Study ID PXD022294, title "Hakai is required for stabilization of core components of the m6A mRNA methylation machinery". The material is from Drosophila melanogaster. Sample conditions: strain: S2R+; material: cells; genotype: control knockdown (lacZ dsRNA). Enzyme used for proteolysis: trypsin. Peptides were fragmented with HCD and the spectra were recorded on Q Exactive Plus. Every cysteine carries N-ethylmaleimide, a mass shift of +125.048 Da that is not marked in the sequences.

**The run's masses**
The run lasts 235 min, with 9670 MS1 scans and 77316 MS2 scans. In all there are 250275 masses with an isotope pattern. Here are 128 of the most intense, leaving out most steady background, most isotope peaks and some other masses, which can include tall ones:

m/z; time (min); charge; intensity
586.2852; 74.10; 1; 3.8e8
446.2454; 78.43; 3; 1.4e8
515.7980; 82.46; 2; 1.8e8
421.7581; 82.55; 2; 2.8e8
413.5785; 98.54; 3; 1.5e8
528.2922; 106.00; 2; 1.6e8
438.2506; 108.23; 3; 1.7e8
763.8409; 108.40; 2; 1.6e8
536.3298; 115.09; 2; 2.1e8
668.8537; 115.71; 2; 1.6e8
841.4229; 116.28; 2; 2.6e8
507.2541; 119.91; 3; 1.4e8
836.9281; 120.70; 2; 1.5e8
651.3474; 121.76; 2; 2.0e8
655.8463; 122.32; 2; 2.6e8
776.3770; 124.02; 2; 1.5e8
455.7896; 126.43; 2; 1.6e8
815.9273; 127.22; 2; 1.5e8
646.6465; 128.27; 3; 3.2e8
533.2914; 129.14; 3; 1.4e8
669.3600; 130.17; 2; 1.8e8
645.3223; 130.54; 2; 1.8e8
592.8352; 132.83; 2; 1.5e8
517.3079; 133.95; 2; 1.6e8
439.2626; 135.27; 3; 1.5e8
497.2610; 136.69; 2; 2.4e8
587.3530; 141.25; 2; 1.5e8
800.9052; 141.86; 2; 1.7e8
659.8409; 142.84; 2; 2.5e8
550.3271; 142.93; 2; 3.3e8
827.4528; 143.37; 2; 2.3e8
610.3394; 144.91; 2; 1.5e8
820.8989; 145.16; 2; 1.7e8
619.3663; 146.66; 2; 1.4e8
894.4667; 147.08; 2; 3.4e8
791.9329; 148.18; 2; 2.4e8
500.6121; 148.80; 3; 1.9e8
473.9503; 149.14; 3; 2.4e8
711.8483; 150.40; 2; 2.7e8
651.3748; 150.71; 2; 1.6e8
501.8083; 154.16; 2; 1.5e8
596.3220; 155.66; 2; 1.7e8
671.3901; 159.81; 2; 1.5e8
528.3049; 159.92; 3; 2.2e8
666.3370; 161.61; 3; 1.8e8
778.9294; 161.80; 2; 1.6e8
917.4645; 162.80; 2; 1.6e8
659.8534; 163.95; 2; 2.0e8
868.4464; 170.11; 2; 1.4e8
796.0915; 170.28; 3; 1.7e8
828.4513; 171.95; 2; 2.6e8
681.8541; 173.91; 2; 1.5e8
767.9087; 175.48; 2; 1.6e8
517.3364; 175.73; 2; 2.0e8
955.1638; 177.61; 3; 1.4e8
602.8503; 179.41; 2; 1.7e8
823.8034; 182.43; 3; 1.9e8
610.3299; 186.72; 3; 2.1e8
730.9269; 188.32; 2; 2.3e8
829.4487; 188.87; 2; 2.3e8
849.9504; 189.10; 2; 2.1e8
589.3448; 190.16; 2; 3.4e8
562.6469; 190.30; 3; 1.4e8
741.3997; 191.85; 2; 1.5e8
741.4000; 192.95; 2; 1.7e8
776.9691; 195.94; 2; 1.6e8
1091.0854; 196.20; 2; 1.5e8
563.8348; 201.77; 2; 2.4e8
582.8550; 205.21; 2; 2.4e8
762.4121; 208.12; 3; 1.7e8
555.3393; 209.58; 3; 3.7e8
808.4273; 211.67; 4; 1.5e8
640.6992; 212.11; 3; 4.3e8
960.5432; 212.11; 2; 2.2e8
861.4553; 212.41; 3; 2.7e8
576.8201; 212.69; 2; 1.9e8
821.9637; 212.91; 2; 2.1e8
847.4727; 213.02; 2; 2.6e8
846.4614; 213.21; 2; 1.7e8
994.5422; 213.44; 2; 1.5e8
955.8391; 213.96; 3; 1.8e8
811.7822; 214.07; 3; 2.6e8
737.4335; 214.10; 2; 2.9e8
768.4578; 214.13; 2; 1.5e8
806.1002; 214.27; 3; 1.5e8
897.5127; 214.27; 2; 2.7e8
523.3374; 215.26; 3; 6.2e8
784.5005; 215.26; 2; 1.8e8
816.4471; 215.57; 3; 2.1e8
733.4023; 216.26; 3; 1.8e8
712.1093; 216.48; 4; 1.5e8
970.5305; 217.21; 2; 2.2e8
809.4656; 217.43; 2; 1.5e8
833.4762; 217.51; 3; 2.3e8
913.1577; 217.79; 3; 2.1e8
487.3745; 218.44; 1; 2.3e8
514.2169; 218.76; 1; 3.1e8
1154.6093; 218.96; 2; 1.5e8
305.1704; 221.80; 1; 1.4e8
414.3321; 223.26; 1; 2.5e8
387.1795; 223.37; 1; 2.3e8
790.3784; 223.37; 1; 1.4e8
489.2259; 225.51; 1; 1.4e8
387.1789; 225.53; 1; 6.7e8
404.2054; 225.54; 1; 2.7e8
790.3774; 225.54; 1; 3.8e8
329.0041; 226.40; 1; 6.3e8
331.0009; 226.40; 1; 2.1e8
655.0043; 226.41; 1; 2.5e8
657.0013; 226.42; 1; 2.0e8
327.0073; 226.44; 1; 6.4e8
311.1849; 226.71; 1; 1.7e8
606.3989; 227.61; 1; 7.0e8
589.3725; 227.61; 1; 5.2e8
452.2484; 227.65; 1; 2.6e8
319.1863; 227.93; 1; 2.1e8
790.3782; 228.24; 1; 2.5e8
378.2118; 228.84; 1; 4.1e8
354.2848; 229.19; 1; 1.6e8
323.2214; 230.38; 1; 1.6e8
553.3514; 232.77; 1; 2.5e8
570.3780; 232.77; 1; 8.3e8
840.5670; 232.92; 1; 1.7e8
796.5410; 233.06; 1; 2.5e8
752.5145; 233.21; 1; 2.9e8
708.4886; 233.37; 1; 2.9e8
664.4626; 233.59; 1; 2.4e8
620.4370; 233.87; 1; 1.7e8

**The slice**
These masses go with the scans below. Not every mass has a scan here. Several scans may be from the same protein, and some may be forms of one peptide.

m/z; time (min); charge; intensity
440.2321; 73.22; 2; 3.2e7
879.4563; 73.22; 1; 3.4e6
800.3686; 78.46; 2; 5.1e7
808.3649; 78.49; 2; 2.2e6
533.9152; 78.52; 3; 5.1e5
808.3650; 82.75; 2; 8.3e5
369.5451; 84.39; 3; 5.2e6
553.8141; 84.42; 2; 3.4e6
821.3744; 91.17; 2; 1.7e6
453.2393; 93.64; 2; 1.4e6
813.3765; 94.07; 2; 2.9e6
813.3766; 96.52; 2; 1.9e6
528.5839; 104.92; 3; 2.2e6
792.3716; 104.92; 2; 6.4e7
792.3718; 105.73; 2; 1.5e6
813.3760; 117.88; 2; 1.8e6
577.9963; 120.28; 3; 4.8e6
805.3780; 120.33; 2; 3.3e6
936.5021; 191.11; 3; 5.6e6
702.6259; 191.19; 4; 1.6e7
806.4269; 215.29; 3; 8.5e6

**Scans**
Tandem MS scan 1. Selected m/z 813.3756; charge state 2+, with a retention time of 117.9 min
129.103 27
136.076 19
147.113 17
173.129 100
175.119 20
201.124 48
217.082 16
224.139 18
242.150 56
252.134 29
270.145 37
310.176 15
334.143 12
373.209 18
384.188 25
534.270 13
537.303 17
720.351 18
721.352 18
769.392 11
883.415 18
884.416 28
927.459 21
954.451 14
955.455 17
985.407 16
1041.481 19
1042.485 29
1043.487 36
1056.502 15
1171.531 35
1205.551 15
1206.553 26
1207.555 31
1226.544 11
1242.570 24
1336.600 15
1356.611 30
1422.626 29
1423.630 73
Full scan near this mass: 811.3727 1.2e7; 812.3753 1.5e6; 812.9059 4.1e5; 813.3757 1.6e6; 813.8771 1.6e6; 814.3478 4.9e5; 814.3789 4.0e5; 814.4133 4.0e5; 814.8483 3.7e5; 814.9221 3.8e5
Likeliest peptide: [+42.0106]-NLNADESATMGAVYK (0.75)
Protein: Hypoxia up-regulated protein 1 (Grp170, O46067), if the peptide is right
Fragment assignments: {"y1": 147.113, "y2": 310.176, "y5": 537.303, "y7": 769.392, "y9": 927.459, "y10": 1056.502, "y11": 1171.531, "y12": 1242.570, "y13": 1356.611, "b2": 270.145, "b3": 384.188, "y1-H2O": 129.103, "b2-H2O": 252.134, "a2": 242.150, "imm(Y)": 136.076}

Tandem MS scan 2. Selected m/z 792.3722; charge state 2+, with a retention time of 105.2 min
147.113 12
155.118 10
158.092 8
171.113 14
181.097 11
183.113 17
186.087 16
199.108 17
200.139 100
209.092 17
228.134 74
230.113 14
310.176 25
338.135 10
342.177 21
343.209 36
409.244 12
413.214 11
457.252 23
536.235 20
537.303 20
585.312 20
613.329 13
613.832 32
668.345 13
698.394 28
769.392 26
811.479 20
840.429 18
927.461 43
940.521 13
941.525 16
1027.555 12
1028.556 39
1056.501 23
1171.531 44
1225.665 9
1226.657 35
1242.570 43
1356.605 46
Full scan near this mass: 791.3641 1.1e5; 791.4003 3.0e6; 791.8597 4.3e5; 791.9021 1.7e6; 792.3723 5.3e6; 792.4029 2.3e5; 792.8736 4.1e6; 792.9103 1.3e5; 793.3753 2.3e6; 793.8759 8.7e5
Likeliest peptide: NLNADESATMGAVYK (0.99)
Protein: Hypoxia up-regulated protein 1 (Grp170, O46067)
Fragment assignments: {"y1": 147.113, "y2": 310.176, "y3": 409.244, "y5": 537.303, "y6": 668.345, "y7": 769.392, "y8": 840.429, "y9": 927.461, "y10": 1056.501, "y11": 1171.531, "y12": 1242.570, "y13": 1356.605, "b2": 228.134, "b3": 342.177, "b4": 413.214, "a2": 200.139, "internal NA-CO": 158.092, "internal AV": 171.113, "internal NA": 186.087}
Likely interfering peptide: EPEPTSEILQNPAR, charge 2, m/z 790.90; its peaks: y3 343.209, y4 457.252, y5 585.312, y6 698.394, y7 811.479, y8 940.521, y9 1027.555

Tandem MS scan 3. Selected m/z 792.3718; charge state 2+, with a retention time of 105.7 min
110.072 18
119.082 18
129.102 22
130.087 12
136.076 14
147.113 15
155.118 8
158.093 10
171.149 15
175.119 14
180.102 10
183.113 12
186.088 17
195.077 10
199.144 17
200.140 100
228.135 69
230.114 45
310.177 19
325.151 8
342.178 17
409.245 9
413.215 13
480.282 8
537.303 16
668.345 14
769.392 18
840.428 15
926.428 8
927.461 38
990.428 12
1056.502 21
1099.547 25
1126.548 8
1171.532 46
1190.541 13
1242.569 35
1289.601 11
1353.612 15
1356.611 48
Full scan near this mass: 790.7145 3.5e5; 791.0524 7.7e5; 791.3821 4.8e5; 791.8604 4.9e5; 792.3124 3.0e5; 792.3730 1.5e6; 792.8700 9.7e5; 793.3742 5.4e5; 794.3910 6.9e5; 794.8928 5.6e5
The same precursor as scan 2 and at about the same time. Recurring here: scan 2's y6, y7, y8, y9, y10, y11, y12 and y13.
Likeliest peptide: NLNADESATMGAVYK (0.99)
Protein: Hypoxia up-regulated protein 1 (Grp170, O46067)
Fragment assignments: {"y1": 147.113, "y2": 310.177, "y3": 409.245, "y4": 480.282, "y5": 537.303, "y6": 668.345, "y7": 769.392, "y8": 840.428, "y9": 927.461, "y10": 1056.502, "y11": 1171.532, "y12": 1242.569, "y13": 1356.611, "b2": 228.135, "b3": 342.178, "b4": 413.215, "y1-H2O": 129.102, "y1-NH3": 130.087, "b3-NH3": 325.151, "a2": 200.140, "internal NA-CO": 158.093, "internal NA": 186.088, "imm(Y)": 136.076}

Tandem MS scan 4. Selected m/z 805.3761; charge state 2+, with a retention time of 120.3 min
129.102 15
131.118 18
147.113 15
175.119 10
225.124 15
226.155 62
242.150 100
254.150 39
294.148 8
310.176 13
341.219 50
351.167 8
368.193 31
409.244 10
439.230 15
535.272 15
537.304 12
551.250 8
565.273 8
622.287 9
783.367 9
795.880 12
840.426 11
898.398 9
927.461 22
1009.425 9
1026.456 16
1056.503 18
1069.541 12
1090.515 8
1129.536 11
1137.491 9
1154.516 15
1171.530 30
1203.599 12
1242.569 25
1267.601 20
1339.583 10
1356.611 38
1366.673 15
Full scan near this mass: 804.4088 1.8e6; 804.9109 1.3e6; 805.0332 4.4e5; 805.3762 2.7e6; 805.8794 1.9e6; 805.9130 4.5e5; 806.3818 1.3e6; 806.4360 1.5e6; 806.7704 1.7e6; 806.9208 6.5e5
Relative to scan 2, this peptide measures about 26.01 Da heavier. The peaks in common include scan 2's y3, y5, y8, y9, y10, y11, y12 and y13. Shifted by that mass: scan 2's b2 to 254.150, b3 to 368.193, b4 to 439.230.
Likeliest peptide: [+26.0157]-NLNADESATMGAVYK (0.70)
Protein: Hypoxia up-regulated protein 1 (Grp170, O46067), if the peptide is right
Fragment assignments: {"y1": 147.113, "y2": 310.176, "y3": 409.244, "y5": 537.304, "y8": 840.426, "y9": 927.461, "y10": 1056.503, "y11": 1171.530, "y12": 1242.569, "y13": 1356.611, "b2": 254.150, "b3": 368.193, "b4": 439.230, "y1-H2O": 129.102, "y13-NH3": 1339.583, "b3-NH3": 351.167, "a2": 226.155}

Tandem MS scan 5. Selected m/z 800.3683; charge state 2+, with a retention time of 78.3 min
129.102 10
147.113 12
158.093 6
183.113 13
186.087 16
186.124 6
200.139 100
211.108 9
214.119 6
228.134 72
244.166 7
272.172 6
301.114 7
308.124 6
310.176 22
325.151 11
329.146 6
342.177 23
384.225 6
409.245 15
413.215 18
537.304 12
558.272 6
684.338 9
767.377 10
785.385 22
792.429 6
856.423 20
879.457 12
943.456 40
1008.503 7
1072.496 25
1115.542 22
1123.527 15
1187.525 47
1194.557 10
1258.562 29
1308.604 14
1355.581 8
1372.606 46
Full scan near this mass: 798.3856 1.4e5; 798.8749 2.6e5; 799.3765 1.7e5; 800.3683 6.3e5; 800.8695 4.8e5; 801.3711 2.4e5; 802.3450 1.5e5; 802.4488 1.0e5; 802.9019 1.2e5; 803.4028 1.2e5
Relative to scan 2, the neutral mass is about 15.99 Da heavier. The peaks in common include that scan's b2, b3, b4, y1, y2, y3 and y5. Shifted by that mass: scan 2's y6 to 684.338, y7 to 785.385, y8 to 856.423, y9 to 943.456, y10 to 1072.496.
Likeliest peptide: NLNADESATM[+15.9949]GAVYK (0.99)
Protein: Hypoxia up-regulated protein 1 (Grp170, O46067)
Fragment assignments: {"y1": 147.113, "y2": 310.176, "y3": 409.245, "y5": 537.304, "y6": 684.338, "y7": 785.385, "y8": 856.423, "y9": 943.456, "y10": 1072.496, "y11": 1187.525, "y12": 1258.562, "y13": 1372.606, "b2": 228.134, "b3": 342.177, "b4": 413.215, "y1-H2O": 129.102, "y7-H2O": 767.377, "y8-CH4SO": 792.429, "y9-CH4SO": 879.457, "y10-CH4SO": 1008.503, "y11-CH4SO": 1123.527, "y12-CH4SO": 1194.557, "y13-CH4SO": 1308.604, "y13-NH3": 1355.581, "b2-NH3": 211.108, "b3-NH3": 325.151, "a2": 200.139, "internal NA-CO": 158.093, "internal NA": 186.087, "internal NAD": 301.114}

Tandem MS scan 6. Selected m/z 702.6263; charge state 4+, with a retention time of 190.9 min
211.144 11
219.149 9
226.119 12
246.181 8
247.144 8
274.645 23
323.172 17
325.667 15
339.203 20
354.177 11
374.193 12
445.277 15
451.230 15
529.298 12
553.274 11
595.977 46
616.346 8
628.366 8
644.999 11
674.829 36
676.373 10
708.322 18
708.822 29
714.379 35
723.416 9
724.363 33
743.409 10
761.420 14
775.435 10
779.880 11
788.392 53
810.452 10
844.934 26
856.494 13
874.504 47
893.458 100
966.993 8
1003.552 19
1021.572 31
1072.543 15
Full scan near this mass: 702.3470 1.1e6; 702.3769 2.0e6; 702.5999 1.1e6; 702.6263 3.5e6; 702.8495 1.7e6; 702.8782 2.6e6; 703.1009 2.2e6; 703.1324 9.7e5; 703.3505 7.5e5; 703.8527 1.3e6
Likeliest peptide: FVVKDATLFPLQVSFERDPGDGAAVK as its M+1 isotope (0.90)
Protein: Hypoxia up-regulated protein 1 (Grp170, O46067)
Fragment assignments: {"y2": 246.181, "y5": 445.277, "y8": 714.379, "y13^2": 674.829, "y14^2": 724.363, "y15^2": 788.392, "y16^2": 844.934, "y17^2": 893.458, "y17^3": 595.977, "y18^2": 966.993, "y18^3": 644.999, "b2": 247.144, "b7": 761.420, "b8": 874.504, "b9": 1021.572, "y15-NH3^2": 779.880, "b7-H2O": 743.409, "b8-H2O": 856.494, "a2": 219.149, "internal PL": 211.144, "internal PLQ": 339.203}

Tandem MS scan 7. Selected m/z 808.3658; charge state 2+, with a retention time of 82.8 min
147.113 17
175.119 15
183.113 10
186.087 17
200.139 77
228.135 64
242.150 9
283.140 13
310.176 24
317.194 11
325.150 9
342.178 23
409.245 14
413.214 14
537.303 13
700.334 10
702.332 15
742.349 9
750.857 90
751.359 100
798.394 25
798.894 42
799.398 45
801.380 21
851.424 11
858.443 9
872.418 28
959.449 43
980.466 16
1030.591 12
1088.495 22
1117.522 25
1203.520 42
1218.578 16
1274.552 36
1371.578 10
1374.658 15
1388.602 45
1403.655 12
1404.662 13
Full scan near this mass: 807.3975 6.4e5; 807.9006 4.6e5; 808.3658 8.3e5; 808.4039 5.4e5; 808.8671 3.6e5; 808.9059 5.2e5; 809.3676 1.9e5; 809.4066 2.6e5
Compared with scan 2, this peptide measures about 31.99 Da heavier. Shared peaks include that scan's b2, b3, b4, y1, y2, y3 and y5. Moved by the same mass: scan 2's y6 to 700.334, y7 to 801.380, y8 to 872.418, y9 to 959.449, y10 to 1088.495.
Likeliest peptide: NLNADESATM[+31.9898]GAVYK (0.90)
Protein: Hypoxia up-regulated protein 1 (Grp170, O46067)
Fragment assignments: {"y1": 147.113, "y2": 310.176, "y3": 409.245, "y5": 537.303, "y6": 700.334, "y7": 801.380, "y8": 872.418, "y9": 959.449, "y10": 1088.495, "y11": 1203.520, "y12": 1274.552, "y13": 1388.602, "b2": 228.135, "b3": 342.178, "b4": 413.214, "y13-NH3": 1371.578, "b3-NH3": 325.150, "a2": 200.139, "internal NA": 186.087}

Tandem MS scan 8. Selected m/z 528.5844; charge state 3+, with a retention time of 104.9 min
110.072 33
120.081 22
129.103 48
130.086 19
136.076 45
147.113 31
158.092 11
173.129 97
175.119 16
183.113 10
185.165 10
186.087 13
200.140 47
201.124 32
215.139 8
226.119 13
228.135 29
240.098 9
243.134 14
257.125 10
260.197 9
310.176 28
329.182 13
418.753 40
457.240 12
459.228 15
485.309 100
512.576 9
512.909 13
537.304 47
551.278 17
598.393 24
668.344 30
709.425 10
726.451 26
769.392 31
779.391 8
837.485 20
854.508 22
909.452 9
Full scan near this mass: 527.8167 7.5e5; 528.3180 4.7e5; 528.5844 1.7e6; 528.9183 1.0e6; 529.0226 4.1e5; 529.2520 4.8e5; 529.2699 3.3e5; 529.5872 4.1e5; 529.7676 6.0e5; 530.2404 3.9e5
The same neutral mass as scan 2, at another charge and at about the same time. Recurring here: that scan's b2, y1, y2, y5, y6 and y7.
Likeliest peptide: NLNADESATMGAVYK (0.90)
Protein: Hypoxia up-regulated protein 1 (Grp170, O46067)
Fragment assignments: {"y1": 147.113, "y2": 310.176, "y5": 537.304, "y6": 668.344, "y7": 769.392, "b2": 228.135, "y1-H2O": 129.103, "y1-NH3": 130.086, "y9-H2O": 909.452, "a2": 200.140, "imm(Y)": 136.076}

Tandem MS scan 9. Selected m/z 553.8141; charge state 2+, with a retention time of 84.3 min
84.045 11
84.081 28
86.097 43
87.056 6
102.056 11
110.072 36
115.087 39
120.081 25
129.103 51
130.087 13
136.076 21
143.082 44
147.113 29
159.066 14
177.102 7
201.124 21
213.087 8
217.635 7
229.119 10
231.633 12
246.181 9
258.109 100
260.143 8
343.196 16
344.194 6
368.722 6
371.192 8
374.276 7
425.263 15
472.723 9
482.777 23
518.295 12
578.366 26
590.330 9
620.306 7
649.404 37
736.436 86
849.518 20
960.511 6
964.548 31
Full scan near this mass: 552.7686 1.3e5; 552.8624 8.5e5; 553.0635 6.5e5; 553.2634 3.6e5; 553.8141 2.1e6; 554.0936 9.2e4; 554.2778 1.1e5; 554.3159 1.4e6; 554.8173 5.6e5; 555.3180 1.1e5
Likeliest peptide: AADLSAGFKVK (0.99)
Protein: Hypoxia up-regulated protein 1 (Grp170, O46067)
Fragment assignments: {"y1": 147.113, "y2": 246.181, "y3": 374.276, "y5": 578.366, "y6": 649.404, "y7": 736.436, "y7^2": 368.722, "y8": 849.518, "y8^2": 425.263, "y9": 964.548, "y9^2": 482.777, "y10^2": 518.295, "b2": 143.082, "b3": 258.109, "b4": 371.192, "b10": 960.511, "y1-H2O": 129.103, "y1-NH3": 130.087, "a2": 115.087, "a4": 343.196, "internal LS": 201.124, "internal DL": 229.119, "imm(K-NH3)": 84.081, "imm(L/I)": 86.097, "imm(F)": 120.081}

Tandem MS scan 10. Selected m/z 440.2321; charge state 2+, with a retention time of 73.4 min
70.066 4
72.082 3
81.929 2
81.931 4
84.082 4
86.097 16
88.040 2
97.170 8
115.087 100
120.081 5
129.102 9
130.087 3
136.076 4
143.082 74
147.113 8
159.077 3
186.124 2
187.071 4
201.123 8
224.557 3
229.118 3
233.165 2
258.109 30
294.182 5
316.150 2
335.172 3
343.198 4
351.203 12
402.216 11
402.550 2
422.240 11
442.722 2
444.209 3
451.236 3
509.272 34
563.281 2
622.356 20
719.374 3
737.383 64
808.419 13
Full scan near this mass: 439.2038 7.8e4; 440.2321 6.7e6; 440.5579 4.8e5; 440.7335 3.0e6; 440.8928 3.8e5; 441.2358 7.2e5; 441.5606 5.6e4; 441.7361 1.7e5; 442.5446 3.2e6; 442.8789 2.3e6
Compared with scan 9, this peptide measures about 227.16 Da lighter. The peaks in common include that scan's b2, b3 and y1. Moved by the same mass: scan 9's y5 to 351.203 (y3 here), y6 to 422.240 (y4 here), y7 to 509.272 (y5 here), y8 to 622.356 (y6 here), y9 to 737.383 (y7 here).
Likeliest peptide: AADLSAGFK (0.99)
Protein: Hypoxia up-regulated protein 1 (Grp170, O46067)
Fragment assignments: {"y1": 147.113, "y2": 294.182, "y3": 351.203, "y4": 422.240, "y5": 509.272, "y6": 622.356, "y7": 737.383, "y8": 808.419, "b2": 143.082, "b3": 258.109, "y1-H2O": 129.102, "y1-NH3": 130.087, "y7-H2O": 719.374, "a2": 115.087, "internal SA": 159.077, "internal AD": 187.071, "internal LS": 201.123, "internal DL": 229.118, "internal DLS": 316.150, "imm(K-NH3)": 84.082, "imm(L/I)": 86.097, "imm(D)": 88.040, "imm(F)": 120.081}

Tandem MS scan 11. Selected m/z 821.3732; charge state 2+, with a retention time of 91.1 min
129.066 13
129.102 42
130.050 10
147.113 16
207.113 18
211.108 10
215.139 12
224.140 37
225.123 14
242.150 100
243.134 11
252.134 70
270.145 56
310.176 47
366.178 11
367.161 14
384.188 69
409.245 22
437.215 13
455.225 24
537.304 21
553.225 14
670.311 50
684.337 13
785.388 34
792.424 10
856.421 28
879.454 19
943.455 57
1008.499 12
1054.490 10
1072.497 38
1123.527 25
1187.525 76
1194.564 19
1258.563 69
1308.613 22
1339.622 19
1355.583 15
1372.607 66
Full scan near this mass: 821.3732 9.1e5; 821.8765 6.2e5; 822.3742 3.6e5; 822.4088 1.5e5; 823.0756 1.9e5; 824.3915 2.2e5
Likeliest peptide: [+42.0106]-NLNADESATM[+15.9949]GAVYK (0.35)
Protein: Hypoxia up-regulated protein 1 (Grp170, O46067), if the peptide is right
Fragment assignments: {"y1": 147.113, "y2": 310.176, "y3": 409.245, "y5": 537.304, "y6": 684.337, "y7": 785.388, "y8": 856.421, "y9": 943.455, "y10": 1072.497, "y11": 1187.525, "y12": 1258.563, "y13": 1372.607, "b2": 270.145, "b3": 384.188, "b4": 455.225, "y1-H2O": 129.102, "y8-CH4SO": 792.424, "y9-CH4SO": 879.454, "y10-CH4SO": 1008.499, "y10-H2O": 1054.490, "y11-CH4SO": 1123.527, "y12-CH4SO": 1194.564, "y13-CH4SO": 1308.613, "y13-NH3": 1355.583, "b2-H2O": 252.134, "b3-H2O": 366.178, "b3-NH3": 367.161, "b4-H2O": 437.215, "b5-NH3": 553.225, "a1": 129.066, "a2": 242.150}

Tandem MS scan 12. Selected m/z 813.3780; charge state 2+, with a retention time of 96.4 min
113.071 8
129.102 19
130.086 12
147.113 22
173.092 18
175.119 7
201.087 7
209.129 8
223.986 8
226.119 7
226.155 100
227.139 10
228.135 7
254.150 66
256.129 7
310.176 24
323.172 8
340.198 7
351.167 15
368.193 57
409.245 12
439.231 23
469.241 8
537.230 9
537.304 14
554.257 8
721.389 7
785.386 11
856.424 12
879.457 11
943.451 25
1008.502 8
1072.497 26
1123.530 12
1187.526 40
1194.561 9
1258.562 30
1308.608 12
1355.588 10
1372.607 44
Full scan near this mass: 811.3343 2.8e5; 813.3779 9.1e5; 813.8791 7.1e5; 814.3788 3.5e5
Compared with scan 5, this peptide measures about 26.02 Da heavier. Recurring here: that scan's y5, y7, y8, y9, y10, y11, y12 and y13. Shifted by that mass: scan 5's b2 to 254.150, b3 to 368.193, b4 to 439.231.
Likeliest peptide: [+26.0157]-NLNADESATM[+15.9949]GAVYK (0.65)
Protein: Hypoxia up-regulated protein 1 (Grp170, O46067), if the peptide is right
Fragment assignments: {"y1": 147.113, "y2": 310.176, "y3": 409.245, "y5": 537.304, "y7": 785.386, "y8": 856.424, "y9": 943.451, "y10": 1072.497, "y11": 1187.526, "y12": 1258.562, "y13": 1372.607, "b2": 254.150, "b3": 368.193, "b4": 439.231, "b5": 554.257, "y1-H2O": 129.102, "y1-NH3": 130.086, "y7-CH4SO": 721.389, "y9-CH4SO": 879.457, "y10-CH4SO": 1008.502, "y11-CH4SO": 1123.530, "y12-CH4SO": 1194.561, "y13-CH4SO": 1308.608, "y13-NH3": 1355.588, "b3-NH3": 351.167, "b5-NH3": 537.230, "a1": 113.071, "a2": 226.155, "a3": 340.198, "internal AT": 173.092, "internal LN": 228.135}

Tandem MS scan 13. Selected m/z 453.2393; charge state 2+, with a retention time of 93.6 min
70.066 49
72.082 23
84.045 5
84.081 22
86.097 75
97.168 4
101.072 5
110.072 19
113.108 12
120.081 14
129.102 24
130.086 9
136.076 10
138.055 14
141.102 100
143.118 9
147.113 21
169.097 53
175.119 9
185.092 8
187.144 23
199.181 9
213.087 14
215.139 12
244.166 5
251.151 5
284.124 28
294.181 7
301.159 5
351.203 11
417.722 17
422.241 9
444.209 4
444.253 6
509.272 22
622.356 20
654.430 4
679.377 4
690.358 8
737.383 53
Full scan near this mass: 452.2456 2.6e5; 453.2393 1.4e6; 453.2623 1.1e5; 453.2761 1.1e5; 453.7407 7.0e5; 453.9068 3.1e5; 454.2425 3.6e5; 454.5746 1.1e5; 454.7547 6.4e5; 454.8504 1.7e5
Relative to scan 10, this peptide measures about 26.01 Da heavier. Shared peaks include that scan's y1, y2, y3, y4, y5, y6 and y7. Moved by the same mass: scan 10's b2 to 169.097, b3 to 284.124.
Likeliest peptide: [+26.0157]-AADLSAGFK (0.70)
Protein: Hypoxia up-regulated protein 1 (Grp170, O46067), if the peptide is right
Fragment assignments: {"y1": 147.113, "y2": 294.181, "y3": 351.203, "y4": 422.241, "y5": 509.272, "y6": 622.356, "y7": 737.383, "b2": 169.097, "b3": 284.124, "y1-H2O": 129.102, "y1-NH3": 130.086, "a1": 70.066, "a2": 141.102, "imm(K-NH3)": 84.081, "imm(L/I)": 86.097, "imm(F)": 120.081}

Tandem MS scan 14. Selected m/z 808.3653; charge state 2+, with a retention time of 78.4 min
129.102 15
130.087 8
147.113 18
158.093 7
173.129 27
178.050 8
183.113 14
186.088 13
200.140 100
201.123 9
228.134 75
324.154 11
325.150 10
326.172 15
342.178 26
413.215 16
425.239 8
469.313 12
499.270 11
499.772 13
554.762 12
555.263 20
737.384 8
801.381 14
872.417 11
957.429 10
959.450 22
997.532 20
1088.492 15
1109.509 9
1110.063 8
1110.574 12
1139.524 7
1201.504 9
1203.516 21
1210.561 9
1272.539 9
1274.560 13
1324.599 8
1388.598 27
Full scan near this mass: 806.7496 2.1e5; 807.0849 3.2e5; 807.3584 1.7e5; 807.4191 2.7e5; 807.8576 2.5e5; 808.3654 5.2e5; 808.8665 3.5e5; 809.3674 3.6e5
Same precursor as scan 7, but 4 min earlier. Shared peaks include that scan's y1, y7, y8, y9, y10, y11, y12 and y13.
Likeliest peptide: NLNADESATM[+31.9898]GAVYK (0.80)
Protein: Hypoxia up-regulated protein 1 (Grp170, O46067), if the peptide is right
Fragment assignments: {"y1": 147.113, "y7": 801.381, "y8": 872.417, "y9": 959.450, "y10": 1088.492, "y11": 1203.516, "y12": 1274.560, "y13": 1388.598, "b2": 228.134, "b3": 342.178, "b4": 413.215, "y1-H2O": 129.102, "y1-NH3": 130.087, "b3-NH3": 325.150, "a2": 200.140, "internal NA-CO": 158.093, "internal NA": 186.088}

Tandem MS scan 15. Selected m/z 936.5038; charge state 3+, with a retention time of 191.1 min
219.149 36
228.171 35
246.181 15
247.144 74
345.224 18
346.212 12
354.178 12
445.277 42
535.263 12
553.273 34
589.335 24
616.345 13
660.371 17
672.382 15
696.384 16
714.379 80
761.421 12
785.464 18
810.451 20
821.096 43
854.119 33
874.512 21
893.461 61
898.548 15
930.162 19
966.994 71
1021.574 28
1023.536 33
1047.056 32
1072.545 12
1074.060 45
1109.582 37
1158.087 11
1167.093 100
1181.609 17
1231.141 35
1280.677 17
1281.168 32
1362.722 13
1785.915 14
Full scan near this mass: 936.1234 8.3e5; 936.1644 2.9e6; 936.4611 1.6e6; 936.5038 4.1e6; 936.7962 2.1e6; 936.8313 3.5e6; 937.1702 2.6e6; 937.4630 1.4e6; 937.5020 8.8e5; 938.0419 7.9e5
Likeliest peptide: FVVKDATLFPLQVSFERDPGDGAAVK as its M+1 isotope (0.90)
Protein: Hypoxia up-regulated protein 1 (Grp170, O46067)
Fragment assignments: {"y2": 246.181, "y5": 445.277, "y8": 714.379, "y17": 1785.915, "y17^2": 893.461, "y18^2": 966.994, "y19^2": 1023.536, "y20^2": 1074.060, "y21^2": 1109.582, "y22^2": 1167.093, "y23^2": 1231.141, "y23^3": 821.096, "y24^2": 1280.677, "y24^3": 854.119, "b2": 247.144, "b3": 346.212, "b5": 589.335, "b6": 660.371, "b7": 761.421, "b8": 874.512, "b9": 1021.574, "b18^2": 1047.056, "b21^2": 1181.609, "b24^2": 1281.168, "y2-H2O": 228.171, "y22-H2O^2": 1158.087, "a2": 219.149, "parent-H2O^3": 930.162}

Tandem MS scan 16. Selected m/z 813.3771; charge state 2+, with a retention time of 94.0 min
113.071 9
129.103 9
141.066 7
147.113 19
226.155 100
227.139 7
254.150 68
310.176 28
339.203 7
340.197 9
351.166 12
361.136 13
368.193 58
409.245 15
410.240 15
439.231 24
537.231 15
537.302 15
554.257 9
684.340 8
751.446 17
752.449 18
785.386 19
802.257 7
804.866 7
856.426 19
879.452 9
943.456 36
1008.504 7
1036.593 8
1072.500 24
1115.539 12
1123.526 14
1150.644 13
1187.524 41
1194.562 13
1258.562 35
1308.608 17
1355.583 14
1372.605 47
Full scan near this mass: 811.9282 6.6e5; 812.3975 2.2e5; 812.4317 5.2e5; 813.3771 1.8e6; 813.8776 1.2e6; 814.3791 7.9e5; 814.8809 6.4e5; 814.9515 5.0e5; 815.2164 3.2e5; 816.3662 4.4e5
Against scan 5, this peptide measures about 26.02 Da heavier. Shared peaks include scan 5's y6, y7, y8, y9, y10, y11, y12 and y13. Shifted by that mass: that scan's b2 to 254.150, b3 to 368.193, b4 to 439.231.
Likeliest peptide: [+26.0157]-NLNADESATM[+15.9949]GAVYK (0.70)
Protein: Hypoxia up-regulated protein 1 (Grp170, O46067), if the peptide is right
Fragment assignments: {"y1": 147.113, "y2": 310.176, "y3": 409.245, "y5": 537.302, "y6": 684.340, "y7": 785.386, "y8": 856.426, "y9": 943.456, "y10": 1072.500, "y11": 1187.524, "y12": 1258.562, "y13": 1372.605, "b1": 141.066, "b2": 254.150, "b3": 368.193, "b4": 439.231, "b5": 554.257, "y1-H2O": 129.103, "y9-CH4SO": 879.452, "y10-CH4SO": 1008.504, "y11-CH4SO": 1123.526, "y12-CH4SO": 1194.562, "y13-CH4SO": 1308.608, "y13-NH3": 1355.583, "b3-NH3": 351.166, "b5-NH3": 537.231, "a1": 113.071, "a2": 226.155, "a3": 340.197, "parent-NH3^2": 804.866}

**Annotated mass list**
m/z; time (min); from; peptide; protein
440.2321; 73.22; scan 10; AADLSAGFK; Grp170
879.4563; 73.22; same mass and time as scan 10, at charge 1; AADLSAGFK; Grp170
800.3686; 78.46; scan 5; NLNADESATM[+15.9949]GAVYK; Grp170
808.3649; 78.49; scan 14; NLNADESATM[+31.9898]GAVYK (uncertain); Grp170, if the peptide is right
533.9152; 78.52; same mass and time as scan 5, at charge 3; NLNADESATM[+15.9949]GAVYK; Grp170
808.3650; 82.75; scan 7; NLNADESATM[+31.9898]GAVYK; Grp170
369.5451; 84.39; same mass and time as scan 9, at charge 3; AADLSAGFKVK; Grp170
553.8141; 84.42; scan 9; AADLSAGFKVK; Grp170
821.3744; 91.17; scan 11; [+42.0106]-NLNADESATM[+15.9949]GAVYK (only a guess); Grp170, if the peptide is right
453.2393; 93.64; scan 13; [+26.0157]-AADLSAGFK (uncertain); Grp170, if the peptide is right
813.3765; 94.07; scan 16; [+26.0157]-NLNADESATM[+15.9949]GAVYK (uncertain); Grp170, if the peptide is right
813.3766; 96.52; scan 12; [+26.0157]-NLNADESATM[+15.9949]GAVYK (uncertain); Grp170, if the peptide is right
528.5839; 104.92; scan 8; NLNADESATMGAVYK; Grp170
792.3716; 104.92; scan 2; NLNADESATMGAVYK; Grp170
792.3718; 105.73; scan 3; NLNADESATMGAVYK; Grp170
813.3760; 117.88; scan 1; [+42.0106]-NLNADESATMGAVYK (uncertain); Grp170, if the peptide is right
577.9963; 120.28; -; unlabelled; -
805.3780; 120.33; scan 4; [+26.0157]-NLNADESATMGAVYK (uncertain); Grp170, if the peptide is right
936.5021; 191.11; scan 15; FVVKDATLFPLQVSFERDPGDGAAVK as its M+1 isotope; Grp170
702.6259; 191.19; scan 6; FVVKDATLFPLQVSFERDPGDGAAVK as its M+1 isotope; Grp170
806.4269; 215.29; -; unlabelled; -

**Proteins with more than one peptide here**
- Scans 2, 3, 5, 6, 7, 8, 9, 10 and 15: 4 peptides of Hypoxia up-regulated protein 1 (Grp170, O46067). These scans cover residues 393-418 and 420-445 of its 923 residues. Scans 1, 4, 11, 12, 13, 14 and 16 may belong here too.